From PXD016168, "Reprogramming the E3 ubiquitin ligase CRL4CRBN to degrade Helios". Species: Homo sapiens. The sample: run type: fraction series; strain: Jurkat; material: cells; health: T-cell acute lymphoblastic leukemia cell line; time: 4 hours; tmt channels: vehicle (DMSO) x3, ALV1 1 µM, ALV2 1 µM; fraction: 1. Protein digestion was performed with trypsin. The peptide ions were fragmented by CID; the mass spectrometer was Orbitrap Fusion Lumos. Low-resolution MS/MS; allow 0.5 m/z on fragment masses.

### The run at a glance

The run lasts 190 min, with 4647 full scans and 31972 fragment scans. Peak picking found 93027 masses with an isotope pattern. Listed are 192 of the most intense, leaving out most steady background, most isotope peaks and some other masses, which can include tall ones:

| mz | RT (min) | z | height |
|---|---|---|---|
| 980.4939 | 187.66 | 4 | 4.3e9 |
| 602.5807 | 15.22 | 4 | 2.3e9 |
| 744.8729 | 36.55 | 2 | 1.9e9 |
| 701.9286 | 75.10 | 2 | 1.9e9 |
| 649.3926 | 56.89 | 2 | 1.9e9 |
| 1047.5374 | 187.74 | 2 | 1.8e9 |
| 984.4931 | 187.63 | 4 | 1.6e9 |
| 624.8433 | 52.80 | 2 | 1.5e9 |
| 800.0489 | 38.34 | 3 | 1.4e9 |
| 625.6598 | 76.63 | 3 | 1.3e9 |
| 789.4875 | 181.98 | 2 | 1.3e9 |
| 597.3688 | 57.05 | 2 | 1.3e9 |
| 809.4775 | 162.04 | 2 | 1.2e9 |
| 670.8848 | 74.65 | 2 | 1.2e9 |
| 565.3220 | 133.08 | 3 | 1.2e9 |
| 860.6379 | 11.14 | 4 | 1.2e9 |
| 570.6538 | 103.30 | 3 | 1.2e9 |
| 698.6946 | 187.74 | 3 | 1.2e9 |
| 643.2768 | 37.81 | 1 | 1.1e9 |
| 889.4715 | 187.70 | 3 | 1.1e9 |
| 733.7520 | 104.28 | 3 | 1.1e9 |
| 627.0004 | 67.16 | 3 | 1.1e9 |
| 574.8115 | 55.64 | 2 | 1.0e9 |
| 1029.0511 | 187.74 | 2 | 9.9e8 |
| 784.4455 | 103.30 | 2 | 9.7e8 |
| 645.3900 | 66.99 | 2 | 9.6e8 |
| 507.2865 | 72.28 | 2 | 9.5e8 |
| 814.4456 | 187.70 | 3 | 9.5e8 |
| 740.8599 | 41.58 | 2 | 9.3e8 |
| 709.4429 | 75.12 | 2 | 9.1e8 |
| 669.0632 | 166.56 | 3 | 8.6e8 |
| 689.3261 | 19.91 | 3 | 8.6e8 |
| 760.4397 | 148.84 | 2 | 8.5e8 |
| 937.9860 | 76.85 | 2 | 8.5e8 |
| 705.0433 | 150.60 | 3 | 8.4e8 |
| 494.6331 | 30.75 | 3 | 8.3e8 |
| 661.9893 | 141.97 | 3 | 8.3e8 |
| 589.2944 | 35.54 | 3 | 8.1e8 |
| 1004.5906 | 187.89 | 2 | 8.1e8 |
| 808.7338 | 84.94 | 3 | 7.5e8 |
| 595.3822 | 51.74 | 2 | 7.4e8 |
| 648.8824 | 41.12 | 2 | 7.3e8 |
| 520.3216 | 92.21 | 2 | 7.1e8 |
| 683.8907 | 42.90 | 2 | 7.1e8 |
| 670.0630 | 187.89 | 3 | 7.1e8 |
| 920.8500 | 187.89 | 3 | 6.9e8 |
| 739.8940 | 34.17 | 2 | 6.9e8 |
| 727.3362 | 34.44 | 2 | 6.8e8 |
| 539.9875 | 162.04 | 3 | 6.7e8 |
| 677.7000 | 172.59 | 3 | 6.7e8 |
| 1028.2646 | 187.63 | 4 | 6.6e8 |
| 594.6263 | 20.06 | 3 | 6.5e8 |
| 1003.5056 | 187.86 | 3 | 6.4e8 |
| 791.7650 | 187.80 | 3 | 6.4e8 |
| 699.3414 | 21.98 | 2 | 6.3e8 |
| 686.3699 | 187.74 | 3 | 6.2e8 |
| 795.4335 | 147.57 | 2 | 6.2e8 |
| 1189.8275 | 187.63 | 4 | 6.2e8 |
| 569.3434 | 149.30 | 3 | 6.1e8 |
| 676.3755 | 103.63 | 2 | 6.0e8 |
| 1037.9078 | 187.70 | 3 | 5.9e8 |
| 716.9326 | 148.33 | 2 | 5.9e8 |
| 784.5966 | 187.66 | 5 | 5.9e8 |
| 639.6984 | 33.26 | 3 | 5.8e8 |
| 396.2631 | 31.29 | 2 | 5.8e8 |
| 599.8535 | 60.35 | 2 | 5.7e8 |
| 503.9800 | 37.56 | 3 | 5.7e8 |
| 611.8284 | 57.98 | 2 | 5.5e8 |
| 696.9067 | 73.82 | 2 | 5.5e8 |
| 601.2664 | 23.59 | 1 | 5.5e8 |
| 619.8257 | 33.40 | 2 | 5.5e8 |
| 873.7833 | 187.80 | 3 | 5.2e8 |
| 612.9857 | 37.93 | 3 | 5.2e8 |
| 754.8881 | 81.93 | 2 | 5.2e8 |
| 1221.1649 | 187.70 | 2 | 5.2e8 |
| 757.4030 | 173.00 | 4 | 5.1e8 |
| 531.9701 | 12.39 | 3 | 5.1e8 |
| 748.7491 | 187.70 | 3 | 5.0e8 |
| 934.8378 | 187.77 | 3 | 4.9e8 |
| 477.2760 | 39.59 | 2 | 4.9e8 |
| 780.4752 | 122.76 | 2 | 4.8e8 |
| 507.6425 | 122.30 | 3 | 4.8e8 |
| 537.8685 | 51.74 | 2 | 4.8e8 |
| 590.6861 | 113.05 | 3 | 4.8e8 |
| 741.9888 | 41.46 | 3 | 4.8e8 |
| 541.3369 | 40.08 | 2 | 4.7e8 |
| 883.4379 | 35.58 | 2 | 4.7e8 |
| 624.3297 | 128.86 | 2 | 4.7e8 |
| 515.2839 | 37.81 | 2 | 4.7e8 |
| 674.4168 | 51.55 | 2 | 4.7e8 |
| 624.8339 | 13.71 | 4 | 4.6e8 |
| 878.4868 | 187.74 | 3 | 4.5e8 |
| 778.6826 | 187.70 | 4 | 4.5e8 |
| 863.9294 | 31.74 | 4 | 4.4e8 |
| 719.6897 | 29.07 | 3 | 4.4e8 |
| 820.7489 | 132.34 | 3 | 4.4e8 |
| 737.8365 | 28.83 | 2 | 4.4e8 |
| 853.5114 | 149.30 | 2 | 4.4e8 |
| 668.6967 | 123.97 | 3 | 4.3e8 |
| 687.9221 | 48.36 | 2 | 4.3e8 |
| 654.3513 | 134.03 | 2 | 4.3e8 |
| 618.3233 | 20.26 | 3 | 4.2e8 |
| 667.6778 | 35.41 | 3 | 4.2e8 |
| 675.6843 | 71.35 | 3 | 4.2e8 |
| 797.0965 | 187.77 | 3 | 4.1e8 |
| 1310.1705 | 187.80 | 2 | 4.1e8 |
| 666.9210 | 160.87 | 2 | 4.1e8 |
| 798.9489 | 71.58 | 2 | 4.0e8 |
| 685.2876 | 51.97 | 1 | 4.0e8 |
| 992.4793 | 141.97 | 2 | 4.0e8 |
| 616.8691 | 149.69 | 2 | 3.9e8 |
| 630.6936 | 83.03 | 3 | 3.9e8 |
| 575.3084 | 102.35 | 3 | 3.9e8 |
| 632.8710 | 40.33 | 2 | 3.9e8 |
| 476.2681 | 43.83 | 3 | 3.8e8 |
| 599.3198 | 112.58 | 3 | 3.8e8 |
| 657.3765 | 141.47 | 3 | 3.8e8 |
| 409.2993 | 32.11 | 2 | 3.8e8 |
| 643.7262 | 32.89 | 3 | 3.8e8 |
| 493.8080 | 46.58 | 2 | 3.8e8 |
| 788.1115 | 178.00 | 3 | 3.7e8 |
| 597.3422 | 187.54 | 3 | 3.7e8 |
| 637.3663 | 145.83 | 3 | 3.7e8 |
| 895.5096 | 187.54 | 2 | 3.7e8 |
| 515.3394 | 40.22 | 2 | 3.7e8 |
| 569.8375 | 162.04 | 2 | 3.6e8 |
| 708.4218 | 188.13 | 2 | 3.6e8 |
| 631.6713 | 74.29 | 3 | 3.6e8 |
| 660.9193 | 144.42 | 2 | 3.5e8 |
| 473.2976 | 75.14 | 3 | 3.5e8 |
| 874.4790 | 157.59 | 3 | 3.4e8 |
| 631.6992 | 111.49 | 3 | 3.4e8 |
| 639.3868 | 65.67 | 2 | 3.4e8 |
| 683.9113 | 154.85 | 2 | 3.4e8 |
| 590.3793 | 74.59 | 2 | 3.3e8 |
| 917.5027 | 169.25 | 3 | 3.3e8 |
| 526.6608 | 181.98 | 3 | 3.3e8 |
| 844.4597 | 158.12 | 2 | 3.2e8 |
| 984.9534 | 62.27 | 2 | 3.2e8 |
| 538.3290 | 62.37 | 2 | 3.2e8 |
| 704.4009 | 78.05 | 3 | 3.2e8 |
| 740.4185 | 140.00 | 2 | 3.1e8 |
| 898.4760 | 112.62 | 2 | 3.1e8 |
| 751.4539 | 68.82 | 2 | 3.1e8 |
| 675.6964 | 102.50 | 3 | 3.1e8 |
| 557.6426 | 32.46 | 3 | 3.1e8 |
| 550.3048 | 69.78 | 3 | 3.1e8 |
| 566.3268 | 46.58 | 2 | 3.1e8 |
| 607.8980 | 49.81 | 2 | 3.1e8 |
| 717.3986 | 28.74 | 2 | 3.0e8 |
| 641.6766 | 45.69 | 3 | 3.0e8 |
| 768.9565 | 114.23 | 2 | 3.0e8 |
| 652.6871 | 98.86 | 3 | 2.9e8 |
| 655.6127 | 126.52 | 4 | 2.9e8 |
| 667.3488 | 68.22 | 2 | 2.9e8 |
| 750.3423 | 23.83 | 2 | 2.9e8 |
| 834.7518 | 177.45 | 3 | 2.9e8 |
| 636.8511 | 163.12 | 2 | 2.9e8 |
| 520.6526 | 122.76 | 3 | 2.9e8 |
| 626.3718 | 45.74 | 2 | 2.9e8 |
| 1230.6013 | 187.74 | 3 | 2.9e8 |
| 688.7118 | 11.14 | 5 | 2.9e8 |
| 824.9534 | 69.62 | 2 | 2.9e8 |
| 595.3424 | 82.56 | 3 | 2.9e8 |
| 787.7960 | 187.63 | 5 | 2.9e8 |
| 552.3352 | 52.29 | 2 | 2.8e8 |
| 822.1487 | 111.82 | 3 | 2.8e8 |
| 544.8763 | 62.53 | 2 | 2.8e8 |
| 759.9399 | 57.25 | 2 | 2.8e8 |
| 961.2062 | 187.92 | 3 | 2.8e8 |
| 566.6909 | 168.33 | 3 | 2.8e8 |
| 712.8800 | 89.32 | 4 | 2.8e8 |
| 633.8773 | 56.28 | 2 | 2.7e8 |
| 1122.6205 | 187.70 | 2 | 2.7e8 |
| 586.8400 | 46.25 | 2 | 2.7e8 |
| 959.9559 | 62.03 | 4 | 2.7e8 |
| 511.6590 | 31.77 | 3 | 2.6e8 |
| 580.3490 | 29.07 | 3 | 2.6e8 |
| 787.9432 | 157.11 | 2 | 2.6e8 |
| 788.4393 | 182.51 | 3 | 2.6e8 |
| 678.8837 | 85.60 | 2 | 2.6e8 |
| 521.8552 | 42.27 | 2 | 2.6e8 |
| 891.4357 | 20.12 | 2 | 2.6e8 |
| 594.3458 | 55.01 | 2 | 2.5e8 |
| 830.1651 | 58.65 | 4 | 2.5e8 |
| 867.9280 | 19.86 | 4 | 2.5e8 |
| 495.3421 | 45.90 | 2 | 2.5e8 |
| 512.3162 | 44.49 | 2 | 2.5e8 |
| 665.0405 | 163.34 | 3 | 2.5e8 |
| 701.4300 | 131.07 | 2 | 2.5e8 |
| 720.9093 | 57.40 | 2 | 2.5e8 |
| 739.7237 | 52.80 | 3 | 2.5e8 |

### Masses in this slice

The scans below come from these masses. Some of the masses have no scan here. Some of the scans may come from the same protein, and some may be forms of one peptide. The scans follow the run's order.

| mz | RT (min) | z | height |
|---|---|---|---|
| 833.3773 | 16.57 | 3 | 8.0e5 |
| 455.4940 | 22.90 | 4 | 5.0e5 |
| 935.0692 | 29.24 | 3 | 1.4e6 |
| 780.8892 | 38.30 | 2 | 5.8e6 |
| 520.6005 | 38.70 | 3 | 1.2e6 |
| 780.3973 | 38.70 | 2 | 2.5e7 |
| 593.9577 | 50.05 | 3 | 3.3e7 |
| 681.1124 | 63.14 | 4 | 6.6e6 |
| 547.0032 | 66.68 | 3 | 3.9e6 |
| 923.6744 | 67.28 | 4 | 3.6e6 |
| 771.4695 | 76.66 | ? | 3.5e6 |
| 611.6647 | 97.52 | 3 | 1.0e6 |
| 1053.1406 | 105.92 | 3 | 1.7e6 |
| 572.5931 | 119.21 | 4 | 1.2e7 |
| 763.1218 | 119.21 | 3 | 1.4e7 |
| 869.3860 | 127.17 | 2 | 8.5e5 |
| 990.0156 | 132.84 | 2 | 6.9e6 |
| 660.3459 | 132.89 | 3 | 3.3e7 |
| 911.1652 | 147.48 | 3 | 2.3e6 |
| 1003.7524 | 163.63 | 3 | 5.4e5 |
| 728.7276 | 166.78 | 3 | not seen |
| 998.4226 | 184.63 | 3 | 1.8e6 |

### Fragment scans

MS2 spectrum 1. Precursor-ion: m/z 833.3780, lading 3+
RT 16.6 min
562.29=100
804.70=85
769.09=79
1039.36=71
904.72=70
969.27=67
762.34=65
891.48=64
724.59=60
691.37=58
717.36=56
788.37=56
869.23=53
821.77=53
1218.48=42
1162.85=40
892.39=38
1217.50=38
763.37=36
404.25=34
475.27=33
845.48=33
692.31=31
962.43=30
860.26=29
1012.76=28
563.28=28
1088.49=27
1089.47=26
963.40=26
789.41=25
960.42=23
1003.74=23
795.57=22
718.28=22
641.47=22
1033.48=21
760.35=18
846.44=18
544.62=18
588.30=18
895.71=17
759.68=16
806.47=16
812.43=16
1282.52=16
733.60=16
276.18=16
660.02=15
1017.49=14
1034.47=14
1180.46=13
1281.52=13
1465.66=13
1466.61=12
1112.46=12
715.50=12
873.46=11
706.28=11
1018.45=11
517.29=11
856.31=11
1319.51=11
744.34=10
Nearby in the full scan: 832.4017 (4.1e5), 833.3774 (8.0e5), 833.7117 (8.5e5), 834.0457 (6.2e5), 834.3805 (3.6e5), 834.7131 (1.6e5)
Peptide call: (tmt)-SEAAEAGN(deam)GAETM(ox)AAEAESAQTR
Probability correct: 0.95
Annotation:
276.18: y2
404.25: y3
475.27: y4
517.29: b3
562.29: y5
563.28: y5 13C
588.30: b4
641.47: y12^2
660.02: b12^2
691.37: y6
692.31: y6 13C
706.28: y13^2
717.36: b5
718.28: b5 13C
724.59: b13-H2O^2
733.60: b13^2
744.34: y7-H2O
762.34: y7
763.37: y7 13C
769.09: b14^2
788.37: b6
789.41: b6 13C
795.57: b15-H2O^2
804.70: b15^2
845.48: b7
846.44: b7 13C
856.31: y17^2
869.23: b16^2
873.46: y8-H2O
891.48: y8 or y18^2
904.72: b17^2
960.42: b8
962.43: y9
969.27: b18^2
1012.76: b19^2
1017.49: b9
1018.45: b9 13C
1033.48: y10
1034.47: y10 13C
1088.49: b10
1112.46: b21^2
1162.85: b22^2
1180.46: y11
1217.50: b11
1281.52: y12
1465.66: b13
1466.61: b13 13C

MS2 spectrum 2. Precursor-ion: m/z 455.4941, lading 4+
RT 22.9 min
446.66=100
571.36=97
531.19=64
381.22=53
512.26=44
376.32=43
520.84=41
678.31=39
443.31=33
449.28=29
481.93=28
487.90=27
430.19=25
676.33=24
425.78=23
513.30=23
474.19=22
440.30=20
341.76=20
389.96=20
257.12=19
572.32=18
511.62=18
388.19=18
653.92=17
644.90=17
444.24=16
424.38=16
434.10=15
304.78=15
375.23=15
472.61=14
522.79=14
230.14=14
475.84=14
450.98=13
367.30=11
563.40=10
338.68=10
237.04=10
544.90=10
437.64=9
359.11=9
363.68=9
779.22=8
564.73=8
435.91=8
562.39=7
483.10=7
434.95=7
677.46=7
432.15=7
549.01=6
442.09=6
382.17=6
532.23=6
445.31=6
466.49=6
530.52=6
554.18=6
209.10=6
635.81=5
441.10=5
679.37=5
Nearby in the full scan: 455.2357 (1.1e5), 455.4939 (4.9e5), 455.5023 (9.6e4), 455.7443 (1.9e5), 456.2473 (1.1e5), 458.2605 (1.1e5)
Peptide call: (tmt)-EN(deam)GFTQHVYHK(tmt)
Probability correct: 0.98
Annotation:
338.68: y3^2
359.11: b1
376.32: y1
381.22: y7^3 or b5-H2O^2
388.19: y4^2
450.98: p-H2O^4
474.19: b2
513.30: y2
520.84: y6^2
522.79: b7^2
531.19: b3
532.23: b3 13C
562.39: y7-H2O^2
571.36: y7^2
635.81: y8-H2O^2
644.90: y8^2 or b9-H2O^2
653.92: b9^2
676.33: y3
677.46: y3 13C
678.31: b4
679.37: b4 13C

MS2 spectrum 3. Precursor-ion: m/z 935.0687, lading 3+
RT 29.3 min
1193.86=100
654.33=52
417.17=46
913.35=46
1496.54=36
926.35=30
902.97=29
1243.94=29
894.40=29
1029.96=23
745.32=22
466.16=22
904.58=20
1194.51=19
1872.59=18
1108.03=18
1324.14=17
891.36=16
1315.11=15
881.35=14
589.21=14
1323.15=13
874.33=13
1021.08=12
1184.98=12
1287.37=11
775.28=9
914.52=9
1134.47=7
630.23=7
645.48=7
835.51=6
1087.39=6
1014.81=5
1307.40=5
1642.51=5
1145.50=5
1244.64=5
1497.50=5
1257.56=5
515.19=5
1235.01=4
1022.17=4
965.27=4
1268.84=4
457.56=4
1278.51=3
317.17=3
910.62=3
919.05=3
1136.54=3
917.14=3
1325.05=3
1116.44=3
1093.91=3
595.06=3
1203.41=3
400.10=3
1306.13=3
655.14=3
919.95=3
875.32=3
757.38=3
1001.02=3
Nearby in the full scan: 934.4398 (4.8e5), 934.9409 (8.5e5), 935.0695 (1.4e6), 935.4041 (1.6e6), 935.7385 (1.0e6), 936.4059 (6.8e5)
Peptide call: (tmt)-SPSEDEFLSC(cam)DSSSDRGEGDGQGR
Probability correct: 0.99
Annotation:
317.17: b1
400.10: y4-NH3
417.17: y4
466.16: y9^2
515.19: y5-NH3
589.21: y6
630.23: b4
654.33: y13^2
745.32: b5
775.28: y8
835.51: y16^2
874.33: b6
875.32: b6 13C
913.35: y9-H2O
914.52: y9-H2O 13C
965.27: y18^2
1014.81: b16^2
1021.08: y19-H2O^2
1029.96: y19^2
1087.39: y20^2
1108.03: b18^2
1134.47: b8
1136.54: b19^2
1184.98: b20-H2O^2
1193.86: b20^2
1235.01: y23-H2O^2
1243.94: y23^2
1306.13: b23-H2O^2
1307.40: y13
1315.11: b23^2
1496.54: b11
1497.50: b11 13C
1872.59: b15

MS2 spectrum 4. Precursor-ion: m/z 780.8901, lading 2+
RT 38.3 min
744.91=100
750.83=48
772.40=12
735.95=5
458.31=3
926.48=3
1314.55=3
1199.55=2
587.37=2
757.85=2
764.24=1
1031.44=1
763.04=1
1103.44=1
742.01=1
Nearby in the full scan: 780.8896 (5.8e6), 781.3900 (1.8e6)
Peptide call: unidentified

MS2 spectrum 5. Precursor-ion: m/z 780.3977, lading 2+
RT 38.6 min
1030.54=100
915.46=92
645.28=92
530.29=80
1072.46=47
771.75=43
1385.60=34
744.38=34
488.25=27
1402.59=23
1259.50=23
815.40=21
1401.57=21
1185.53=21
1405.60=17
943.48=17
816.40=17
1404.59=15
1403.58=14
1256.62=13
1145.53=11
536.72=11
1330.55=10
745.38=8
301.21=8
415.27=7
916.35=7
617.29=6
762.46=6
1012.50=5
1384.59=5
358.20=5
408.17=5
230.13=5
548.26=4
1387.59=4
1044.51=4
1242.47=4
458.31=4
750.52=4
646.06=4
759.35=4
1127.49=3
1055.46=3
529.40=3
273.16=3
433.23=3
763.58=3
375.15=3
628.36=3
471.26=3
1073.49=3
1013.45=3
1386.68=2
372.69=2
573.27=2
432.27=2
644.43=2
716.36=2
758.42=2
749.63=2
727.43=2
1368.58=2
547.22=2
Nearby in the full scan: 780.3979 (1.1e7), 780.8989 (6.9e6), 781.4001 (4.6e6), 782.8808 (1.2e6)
Peptide call: (tmt)-ANDDVAQEIAER
Probability correct: 0.99
Annotation:
273.16: a1
301.21: b1
358.20: y3-NH3
375.15: y3
415.27: b2
458.31: y8^2
471.26: y4-NH3
488.25: y4
530.29: b3
573.27: y10^2
628.36: b4-NH3
645.28: b4
716.36: a5
744.38: b5
771.75: p-H2O^2
815.40: b6
816.40: y7
915.46: y8
916.35: y8 13C
943.48: b7
1012.50: y9-H2O
1030.54: y9
1044.51: a8
1055.46: b8-NH3
1072.46: b8
1073.49: b8 13C
1127.49: y10-H2O
1145.53: y10
1185.53: b9
1242.47: y11-NH3
1256.62: b10
1259.50: y11
1368.58: b11-NH3
1385.60: b11
1386.68: b11 13C

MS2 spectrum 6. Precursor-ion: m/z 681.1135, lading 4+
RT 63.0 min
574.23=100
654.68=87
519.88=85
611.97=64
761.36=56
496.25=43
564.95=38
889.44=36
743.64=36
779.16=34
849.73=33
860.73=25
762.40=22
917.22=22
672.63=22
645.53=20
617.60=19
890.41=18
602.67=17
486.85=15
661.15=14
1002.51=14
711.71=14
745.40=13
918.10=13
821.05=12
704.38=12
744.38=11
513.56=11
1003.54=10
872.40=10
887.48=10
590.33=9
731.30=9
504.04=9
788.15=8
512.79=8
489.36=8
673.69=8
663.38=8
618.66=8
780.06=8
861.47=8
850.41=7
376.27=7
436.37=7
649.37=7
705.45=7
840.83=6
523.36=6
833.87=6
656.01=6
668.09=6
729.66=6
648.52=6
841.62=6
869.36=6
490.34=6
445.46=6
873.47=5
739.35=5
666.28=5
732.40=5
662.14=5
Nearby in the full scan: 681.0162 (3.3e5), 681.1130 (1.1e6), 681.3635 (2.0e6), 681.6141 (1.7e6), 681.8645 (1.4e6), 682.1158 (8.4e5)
Peptide call: (tmt)-LTPASSTHPNLHAYLQGNTQVSR
Probability correct: 0.99
Annotation:
489.36: y4
496.25: b12^3 or y13^3
512.79: b8^2
519.88: b13^3
523.36: b3-H2O
574.23: b14^3
590.33: y5
611.97: b15^3
654.68: b16^3
704.38: y6
705.45: y6 13C
743.64: b12^2
744.38: y7-NH3 or y13^2
761.36: y7
762.40: y7 13C
779.16: b13^2
821.05: b21^3
849.73: y15^2
860.73: b14^2
872.40: y8-NH3
873.47: y8-NH3 13C
887.48: b7
889.44: y8
890.41: y8 13C
917.22: b15^2
1002.51: y9
1003.54: y9 13C

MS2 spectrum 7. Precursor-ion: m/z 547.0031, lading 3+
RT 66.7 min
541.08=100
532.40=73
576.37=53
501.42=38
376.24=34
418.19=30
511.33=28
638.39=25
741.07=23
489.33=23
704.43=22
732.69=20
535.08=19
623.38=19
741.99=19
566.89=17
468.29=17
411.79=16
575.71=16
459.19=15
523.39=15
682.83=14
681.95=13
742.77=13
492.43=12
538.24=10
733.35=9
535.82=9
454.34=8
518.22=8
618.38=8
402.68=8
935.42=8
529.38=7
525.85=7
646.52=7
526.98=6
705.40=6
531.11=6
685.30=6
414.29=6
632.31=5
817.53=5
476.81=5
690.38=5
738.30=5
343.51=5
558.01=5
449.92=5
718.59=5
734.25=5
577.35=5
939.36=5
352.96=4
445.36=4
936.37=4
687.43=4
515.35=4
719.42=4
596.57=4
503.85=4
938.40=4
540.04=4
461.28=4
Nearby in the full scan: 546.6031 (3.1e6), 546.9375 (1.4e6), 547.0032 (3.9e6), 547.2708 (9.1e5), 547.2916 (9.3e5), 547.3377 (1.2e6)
Peptide call: (tmt)-IAHSPSLQSLK(tmt)
Probability correct: 0.99
Annotation:
376.24: y1
411.79: b6^2
414.29: b2
468.29: b7^2
489.33: y2
492.43: y7-H2O^2
501.42: y7^2
523.39: b8-H2O^2 or a3
532.40: b8^2
535.82: y8-H2O^2
541.08: p-H2O^3
566.89: b9-H2O^2
575.71: b9^2
576.37: y3
577.35: y3 13C
623.38: b10-H2O^2
632.31: b10^2
638.39: b4
687.43: y4-NH3
704.43: y4
705.40: y4 13C
817.53: y5

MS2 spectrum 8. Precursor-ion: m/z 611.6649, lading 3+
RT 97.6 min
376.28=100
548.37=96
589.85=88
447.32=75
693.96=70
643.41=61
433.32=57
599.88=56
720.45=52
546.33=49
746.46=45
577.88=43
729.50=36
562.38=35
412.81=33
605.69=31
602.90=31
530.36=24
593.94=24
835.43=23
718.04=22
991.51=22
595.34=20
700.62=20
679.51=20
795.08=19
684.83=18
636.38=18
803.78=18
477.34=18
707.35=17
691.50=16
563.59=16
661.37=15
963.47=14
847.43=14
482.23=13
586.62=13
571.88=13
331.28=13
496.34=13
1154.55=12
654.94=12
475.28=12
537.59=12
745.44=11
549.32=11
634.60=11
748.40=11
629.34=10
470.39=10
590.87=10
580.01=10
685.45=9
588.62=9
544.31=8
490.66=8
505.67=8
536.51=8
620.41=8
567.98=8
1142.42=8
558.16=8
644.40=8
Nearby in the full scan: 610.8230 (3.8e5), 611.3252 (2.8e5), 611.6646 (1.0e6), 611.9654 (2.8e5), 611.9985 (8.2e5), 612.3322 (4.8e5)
Peptide call: LIVDHNIADYMTAK(tmt)
Probability correct: 0.98
Annotation:
376.28: y1
447.32: y2
496.34: b9^2
530.36: y3-H2O
548.37: y3
549.32: y3 13C
577.88: b10^2
605.69: p-H2O^3
643.41: b11^2
661.37: y4-H2O
679.51: y4
684.83: b12-H2O^2
693.96: b12^2
720.45: b13-H2O^2
729.50: b13^2
795.08: y12-H2O^2
803.78: y12^2
991.51: b9
1154.55: b10

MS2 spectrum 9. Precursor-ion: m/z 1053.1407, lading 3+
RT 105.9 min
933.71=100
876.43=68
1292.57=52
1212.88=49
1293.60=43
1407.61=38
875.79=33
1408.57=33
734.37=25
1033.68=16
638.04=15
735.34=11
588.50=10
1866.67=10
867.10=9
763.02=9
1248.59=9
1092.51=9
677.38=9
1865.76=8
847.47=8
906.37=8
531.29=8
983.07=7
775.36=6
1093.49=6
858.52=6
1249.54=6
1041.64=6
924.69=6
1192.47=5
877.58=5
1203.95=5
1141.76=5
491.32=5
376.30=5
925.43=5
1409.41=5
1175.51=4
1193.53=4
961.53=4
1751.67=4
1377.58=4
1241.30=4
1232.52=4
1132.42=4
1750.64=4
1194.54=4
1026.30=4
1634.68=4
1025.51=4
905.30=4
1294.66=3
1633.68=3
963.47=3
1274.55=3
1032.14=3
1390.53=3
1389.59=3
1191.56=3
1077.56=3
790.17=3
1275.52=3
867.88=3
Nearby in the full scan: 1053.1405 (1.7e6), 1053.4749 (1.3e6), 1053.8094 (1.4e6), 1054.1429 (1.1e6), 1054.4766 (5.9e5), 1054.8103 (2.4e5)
Peptide call: (tmt)-GEDPFTSETVDPEM(ox)EGDDNLGGEDK(tmt)
Probability correct: 0.99
Annotation:
376.30: y1
491.32: y2
531.29: b3
677.38: y4
734.37: y5
735.34: y5 13C
763.02: y12^2
775.36: b5
847.47: y6
867.10: y14-H2O^2
875.79: y14^2
876.43: b6
877.58: b6 13C
933.71: y15^2
961.53: y7
963.47: b7
983.07: y16^2
1033.68: y17^2
1041.64: b17^2
1092.51: b8
1093.49: b8 13C
1141.76: y19^2
1175.51: b9-H2O
1191.56: y9
1192.47: y20^2
1212.88: b20^2
1248.59: y10
1249.54: y10 13C
1274.55: b10-H2O
1275.52: b10-H2O 13C
1292.57: b10
1293.60: b10 13C
1377.58: y11
1389.59: b11-H2O
1407.61: b11
1408.57: b11 13C
1633.68: b13
1634.68: b13 13C
1750.64: y14
1751.67: y14 13C
1865.76: y15
1866.67: y15 13C

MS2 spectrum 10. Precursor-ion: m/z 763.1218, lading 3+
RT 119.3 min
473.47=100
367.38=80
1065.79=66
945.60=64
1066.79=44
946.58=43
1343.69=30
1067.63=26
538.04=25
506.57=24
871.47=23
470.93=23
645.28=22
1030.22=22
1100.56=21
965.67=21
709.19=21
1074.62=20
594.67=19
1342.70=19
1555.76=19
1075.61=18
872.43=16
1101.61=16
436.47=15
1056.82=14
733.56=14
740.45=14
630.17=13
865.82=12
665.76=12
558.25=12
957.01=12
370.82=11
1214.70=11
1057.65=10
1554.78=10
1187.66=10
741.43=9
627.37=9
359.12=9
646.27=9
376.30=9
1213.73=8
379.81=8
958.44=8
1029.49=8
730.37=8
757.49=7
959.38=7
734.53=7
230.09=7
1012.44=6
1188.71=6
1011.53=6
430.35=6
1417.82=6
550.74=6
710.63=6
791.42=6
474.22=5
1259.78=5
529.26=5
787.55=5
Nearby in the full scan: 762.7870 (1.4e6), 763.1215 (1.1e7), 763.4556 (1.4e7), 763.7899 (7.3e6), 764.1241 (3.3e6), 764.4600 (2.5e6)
Peptide call: (tmt)-EAQSLISAAIEPDK(tmt)K(tmt)
Probability correct: 0.99
Annotation:
359.12: b1
367.38: y2^2
376.30: y1
379.81: b5^2
430.35: b2
436.47: b6^2
470.93: b7-H2O^2
473.47: y4^2
538.04: y5^2
550.74: b9^2
558.25: b3
627.37: b4-H2O
630.17: y7^2
645.28: b4
646.27: b4 13C
665.76: y8^2
709.19: y9^2
730.37: a5
733.56: y2
734.53: y2 13C
740.45: b5-H2O
865.82: y12^2
871.47: b6
872.43: b6 13C
945.60: y4
946.58: y4 13C
957.01: b14^2
958.44: b7
1011.53: b8-H2O
1012.44: b8-NH3
1029.49: b8
1074.62: y5
1100.56: b9
1101.61: b9 13C
1187.66: y6
1188.71: y6 13C
1213.73: b10
1342.70: b11
1554.78: b13

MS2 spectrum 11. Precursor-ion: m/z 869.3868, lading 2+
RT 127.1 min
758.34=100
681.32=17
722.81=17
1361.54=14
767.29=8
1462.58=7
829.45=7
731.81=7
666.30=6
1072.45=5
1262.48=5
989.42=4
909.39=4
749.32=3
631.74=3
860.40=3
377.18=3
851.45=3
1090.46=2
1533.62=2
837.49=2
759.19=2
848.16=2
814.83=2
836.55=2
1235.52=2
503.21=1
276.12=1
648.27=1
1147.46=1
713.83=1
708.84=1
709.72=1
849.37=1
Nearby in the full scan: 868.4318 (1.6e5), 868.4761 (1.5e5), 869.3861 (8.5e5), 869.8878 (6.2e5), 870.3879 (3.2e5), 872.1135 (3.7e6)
Peptide call: (tmt)-SDAYYC(cam)TGDVTAW
Probability correct: 0.99
Annotation:
276.12: y2
377.18: y3
503.21: b3
666.30: b4
749.32: y7
829.45: b5
860.40: p-H2O^2
909.39: y8
989.42: b6
1090.46: b7
1147.46: b8
1235.52: y10
1262.48: b9
1361.54: b10
1462.58: b11
1533.62: b12

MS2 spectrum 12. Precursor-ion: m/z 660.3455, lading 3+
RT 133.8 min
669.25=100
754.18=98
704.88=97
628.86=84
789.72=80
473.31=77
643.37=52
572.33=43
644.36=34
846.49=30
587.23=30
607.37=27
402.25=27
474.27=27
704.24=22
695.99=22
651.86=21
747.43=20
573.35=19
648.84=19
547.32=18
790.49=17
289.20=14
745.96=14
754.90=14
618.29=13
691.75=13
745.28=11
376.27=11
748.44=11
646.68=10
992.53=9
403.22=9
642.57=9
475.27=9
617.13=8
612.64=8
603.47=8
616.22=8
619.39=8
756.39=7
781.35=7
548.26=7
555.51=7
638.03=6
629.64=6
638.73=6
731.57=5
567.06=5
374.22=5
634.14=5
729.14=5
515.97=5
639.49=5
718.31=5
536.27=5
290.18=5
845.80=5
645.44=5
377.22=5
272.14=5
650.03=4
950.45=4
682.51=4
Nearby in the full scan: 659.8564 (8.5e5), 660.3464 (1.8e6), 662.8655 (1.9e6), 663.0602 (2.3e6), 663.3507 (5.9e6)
Peptide call: (tmt)-FAVAESDC(cam)NLAVALNR
Probability correct: 0.99
Annotation:
272.14: y2-NH3
289.20: y2
402.25: y3
403.22: y3 13C
473.31: y4
474.27: y4 13C
515.97: y9^2
547.32: b3
548.26: b3 13C
572.33: y5
617.13: y11^2
618.29: b4
643.37: y6
669.25: b10^2
704.24: b11^2
747.43: b5
748.44: b5 13C
754.18: b12^2
756.39: y7
789.72: b13^2

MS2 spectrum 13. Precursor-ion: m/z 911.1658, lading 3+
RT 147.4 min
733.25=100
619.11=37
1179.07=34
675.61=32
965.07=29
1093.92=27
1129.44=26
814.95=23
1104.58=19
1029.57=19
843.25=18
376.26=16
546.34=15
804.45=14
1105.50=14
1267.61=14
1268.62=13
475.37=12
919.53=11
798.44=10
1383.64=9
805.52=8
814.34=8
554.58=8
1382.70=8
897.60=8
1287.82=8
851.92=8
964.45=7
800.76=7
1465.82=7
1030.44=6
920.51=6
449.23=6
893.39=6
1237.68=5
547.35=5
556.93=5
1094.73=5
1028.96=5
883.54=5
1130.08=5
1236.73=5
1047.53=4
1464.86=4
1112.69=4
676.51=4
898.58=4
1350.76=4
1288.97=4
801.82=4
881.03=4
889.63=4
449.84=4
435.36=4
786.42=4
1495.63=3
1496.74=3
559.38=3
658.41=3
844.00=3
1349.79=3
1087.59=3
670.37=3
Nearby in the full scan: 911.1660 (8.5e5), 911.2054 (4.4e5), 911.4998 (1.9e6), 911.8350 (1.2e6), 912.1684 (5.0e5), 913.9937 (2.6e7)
Peptide call: (tmt)-K(tmt)FYPLEIDYGQDEEAVK(tmt)
Probability correct: 0.99
Annotation:
376.26: y1
475.37: y2
546.34: y3
547.35: y3 13C
559.38: a1
619.11: b6^2
658.41: y4-NH3
675.61: b7^2 or y4
733.25: b8^2
786.42: y5-H2O
804.45: y5
805.52: y5 13C
814.95: b9^2
843.25: b10^2
897.60: b3
898.58: b3 13C
919.53: y6
920.51: y6 13C
964.45: b12^2
1028.96: b13^2
1047.53: y7
1087.59: y8-NH3
1093.92: b14^2
1104.58: y8
1105.50: y8 13C
1129.44: b15^2
1179.07: b16^2
1236.73: b6
1267.61: y9
1268.62: y9 13C
1349.79: b7
1382.70: y10
1464.86: b8
1495.63: y11
1496.74: y11 13C

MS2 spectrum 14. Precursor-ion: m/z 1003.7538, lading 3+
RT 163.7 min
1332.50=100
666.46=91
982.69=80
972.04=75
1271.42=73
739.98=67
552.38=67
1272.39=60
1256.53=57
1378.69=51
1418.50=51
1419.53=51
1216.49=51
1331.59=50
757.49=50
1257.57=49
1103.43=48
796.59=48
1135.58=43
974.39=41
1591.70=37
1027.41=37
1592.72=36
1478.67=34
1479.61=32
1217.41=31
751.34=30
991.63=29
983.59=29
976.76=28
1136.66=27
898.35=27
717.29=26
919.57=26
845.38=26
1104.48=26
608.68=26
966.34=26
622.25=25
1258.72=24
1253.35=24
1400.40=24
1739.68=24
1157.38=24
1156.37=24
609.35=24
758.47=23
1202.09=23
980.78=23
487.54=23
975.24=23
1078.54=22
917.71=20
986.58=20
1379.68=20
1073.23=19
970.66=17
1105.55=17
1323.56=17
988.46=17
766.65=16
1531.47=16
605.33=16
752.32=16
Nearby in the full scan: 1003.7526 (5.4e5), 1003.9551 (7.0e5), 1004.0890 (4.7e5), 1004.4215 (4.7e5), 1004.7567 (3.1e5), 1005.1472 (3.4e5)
Peptide call: (tmt)-DQDEQEELDFLFDEEM(ox)EQM(ox)DGR
Probability correct: 0.99
Annotation:
622.25: y5
717.29: b4
751.34: y6
752.32: y6 13C
766.65: y12^2
796.59: b11^2
845.38: b5
898.35: y7
974.39: b6
975.24: b6 13C
1027.41: y8
1103.43: b7
1104.48: b7 13C
1156.37: y9
1216.49: b8
1217.41: b8 13C
1253.35: y10-H2O
1271.42: y10
1272.39: y10 13C
1331.59: b9
1332.50: b19^2
1418.50: y11
1419.53: y11 13C
1478.67: b10
1479.61: b10 13C
1531.47: y12
1591.70: b11
1592.72: b11 13C

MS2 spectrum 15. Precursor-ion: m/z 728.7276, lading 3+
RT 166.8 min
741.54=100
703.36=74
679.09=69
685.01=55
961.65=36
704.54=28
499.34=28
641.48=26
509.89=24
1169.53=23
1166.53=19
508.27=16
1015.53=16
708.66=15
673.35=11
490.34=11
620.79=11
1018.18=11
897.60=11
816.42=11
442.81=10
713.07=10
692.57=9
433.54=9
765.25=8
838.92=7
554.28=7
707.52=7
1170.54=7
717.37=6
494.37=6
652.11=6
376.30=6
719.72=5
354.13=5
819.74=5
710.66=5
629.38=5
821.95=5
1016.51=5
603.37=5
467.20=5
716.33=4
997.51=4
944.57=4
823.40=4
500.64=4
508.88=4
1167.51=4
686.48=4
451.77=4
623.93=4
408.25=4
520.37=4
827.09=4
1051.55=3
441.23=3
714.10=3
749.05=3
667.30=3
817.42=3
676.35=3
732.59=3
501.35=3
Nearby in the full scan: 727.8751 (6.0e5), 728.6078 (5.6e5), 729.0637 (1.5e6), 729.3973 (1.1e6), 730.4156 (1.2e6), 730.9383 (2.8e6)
Peptide call: (tmt)-FSHLTSLPQQLPSQQLM
Probability correct: 0.98
Annotation:
508.27: b7^2
620.79: b9^2
685.01: b10^2
703.36: y6
704.54: y6 13C
741.54: b11^2
816.42: y7
817.42: y7 13C
897.60: b14^2
944.57: y8
961.65: b15^2
997.51: b7-H2O
1015.53: b7
1016.51: b7 13C
1018.18: b16^2
1169.53: y10
1170.54: y10 13C

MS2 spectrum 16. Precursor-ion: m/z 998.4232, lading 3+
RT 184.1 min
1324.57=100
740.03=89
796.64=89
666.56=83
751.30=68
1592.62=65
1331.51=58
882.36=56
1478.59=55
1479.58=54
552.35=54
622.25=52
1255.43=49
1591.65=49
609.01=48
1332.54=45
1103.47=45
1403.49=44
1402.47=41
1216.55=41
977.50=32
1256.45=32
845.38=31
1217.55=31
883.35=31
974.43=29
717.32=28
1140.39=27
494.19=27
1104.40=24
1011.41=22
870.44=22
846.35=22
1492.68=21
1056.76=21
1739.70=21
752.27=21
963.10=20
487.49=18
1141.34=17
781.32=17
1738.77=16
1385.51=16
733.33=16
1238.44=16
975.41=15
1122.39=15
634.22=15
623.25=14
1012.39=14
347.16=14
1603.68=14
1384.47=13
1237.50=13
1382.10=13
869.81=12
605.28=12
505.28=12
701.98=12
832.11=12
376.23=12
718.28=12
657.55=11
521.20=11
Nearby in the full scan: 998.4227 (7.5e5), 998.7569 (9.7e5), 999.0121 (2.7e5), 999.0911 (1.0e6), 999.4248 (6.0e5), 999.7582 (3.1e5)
Relative to scan 14, the neutral mass is about 15.99 Da lighter. Recurring here: that scan's b7, b8, b9, b10, b11, b11^2, y5 and y6. Shifted by that mass: that scan's y7 to 882.36, y8 to 1011.41, y9 to 1140.39, y10 to 1255.43, y11 to 1402.47.
Peptide call: (tmt)-DQDEQEELDFLFDEEMEQM(ox)DGR
Probability correct: 0.99
Annotation:
347.16: y3
376.23: y6^2
494.19: y4
552.35: b7^2
605.28: y5-NH3
622.25: y5
623.25: y5 13C
701.98: y11^2
717.32: b4
718.28: b4 13C
733.33: y6-H2O
751.30: y6
752.27: y6 13C
796.64: b11^2
832.11: y13^2
845.38: b5
846.35: b5 13C
869.81: b12^2
882.36: y7
883.35: y7 13C
974.43: b6
975.41: b6 13C
1011.41: y8
1012.39: y8 13C
1056.76: b15^2
1103.47: b7
1104.40: b7 13C
1122.39: y9-H2O or b16^2
1140.39: y9
1141.34: y9 13C
1216.55: b8
1217.55: b8 13C
1237.50: y10-H2O
1238.44: y10-NH3
1255.43: y10
1256.45: y10 13C
1331.51: b9
1332.54: b9 13C
1384.47: y11-H2O
1385.51: y11-NH3
1402.47: y11
1403.49: y11 13C
1478.59: b10
1479.58: b10 13C
1591.65: b11
1738.77: b12
1739.70: b12 13C

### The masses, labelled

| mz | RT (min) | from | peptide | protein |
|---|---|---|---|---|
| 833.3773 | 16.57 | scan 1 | (tmt)-SEAAEAGN(deam)GAETM(ox)AAEAESAQTR | AKAP8 |
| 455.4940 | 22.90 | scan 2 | (tmt)-EN(deam)GFTQHVYHK(tmt) | LARP1 |
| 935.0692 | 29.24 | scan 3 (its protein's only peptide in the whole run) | (tmt)-SPSEDEFLSC(cam)DSSSDRGEGDGQGR | USP20 (rests on one peptide) |
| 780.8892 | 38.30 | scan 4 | not assigned | - |
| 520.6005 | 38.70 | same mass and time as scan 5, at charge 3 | (tmt)-ANDDVAQEIAER | POGLUT1 |
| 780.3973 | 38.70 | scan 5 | (tmt)-ANDDVAQEIAER | POGLUT1 |
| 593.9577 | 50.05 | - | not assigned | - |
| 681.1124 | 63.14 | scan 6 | (tmt)-LTPASSTHPNLHAYLQGNTQVSR | PRUNE1 |
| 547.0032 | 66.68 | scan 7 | (tmt)-IAHSPSLQSLK(tmt) | REXO1 |
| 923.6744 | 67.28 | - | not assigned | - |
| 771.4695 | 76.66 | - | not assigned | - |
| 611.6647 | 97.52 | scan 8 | LIVDHNIADYMTAK(tmt) | PRPF8 |
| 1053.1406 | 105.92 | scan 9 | (tmt)-GEDPFTSETVDPEM(ox)EGDDNLGGEDK(tmt) | AKAP8 |
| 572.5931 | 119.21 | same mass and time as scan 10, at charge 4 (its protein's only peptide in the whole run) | (tmt)-EAQSLISAAIEPDK(tmt)K(tmt) | SRSF11 (rests on one peptide) |
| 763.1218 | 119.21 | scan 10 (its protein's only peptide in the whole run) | (tmt)-EAQSLISAAIEPDK(tmt)K(tmt) | SRSF11 (rests on one peptide) |
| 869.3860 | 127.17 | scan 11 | (tmt)-SDAYYC(cam)TGDVTAW | PARP1 |
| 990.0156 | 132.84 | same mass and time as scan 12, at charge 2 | (tmt)-FAVAESDC(cam)NLAVALNR | RPAP3 |
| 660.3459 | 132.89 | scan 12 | (tmt)-FAVAESDC(cam)NLAVALNR | RPAP3 |
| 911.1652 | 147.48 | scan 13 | (tmt)-K(tmt)FYPLEIDYGQDEEAVK(tmt) | PARP1 |
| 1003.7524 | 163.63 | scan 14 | (tmt)-DQDEQEELDFLFDEEM(ox)EQM(ox)DGR | LARP1 |
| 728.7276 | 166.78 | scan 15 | (tmt)-FSHLTSLPQQLPSQQLM | LARP1 |
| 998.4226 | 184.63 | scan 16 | (tmt)-DQDEQEELDFLFDEEMEQM(ox)DGR | LARP1 |

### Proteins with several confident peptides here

- Scans 1 and 9: 2 peptides of A-kinase anchor protein 8 (AKAP8, O43823). These scans cover residues 542-566 and 644-666 of its 692 residues.
- Scans 2, 14, 15 and 16: 3 peptides of La-related protein 1 (LARP1, Q6PKG0). These scans cover residues 579-595, 598-619 and 882-892 of its 1096 residues.
- Scans 11 and 13: 2 peptides of Poly [ADP-ribose] polymerase 1 (PARP1, P09874). These scans cover residues 306-318 and 637-653 of its 1014 residues.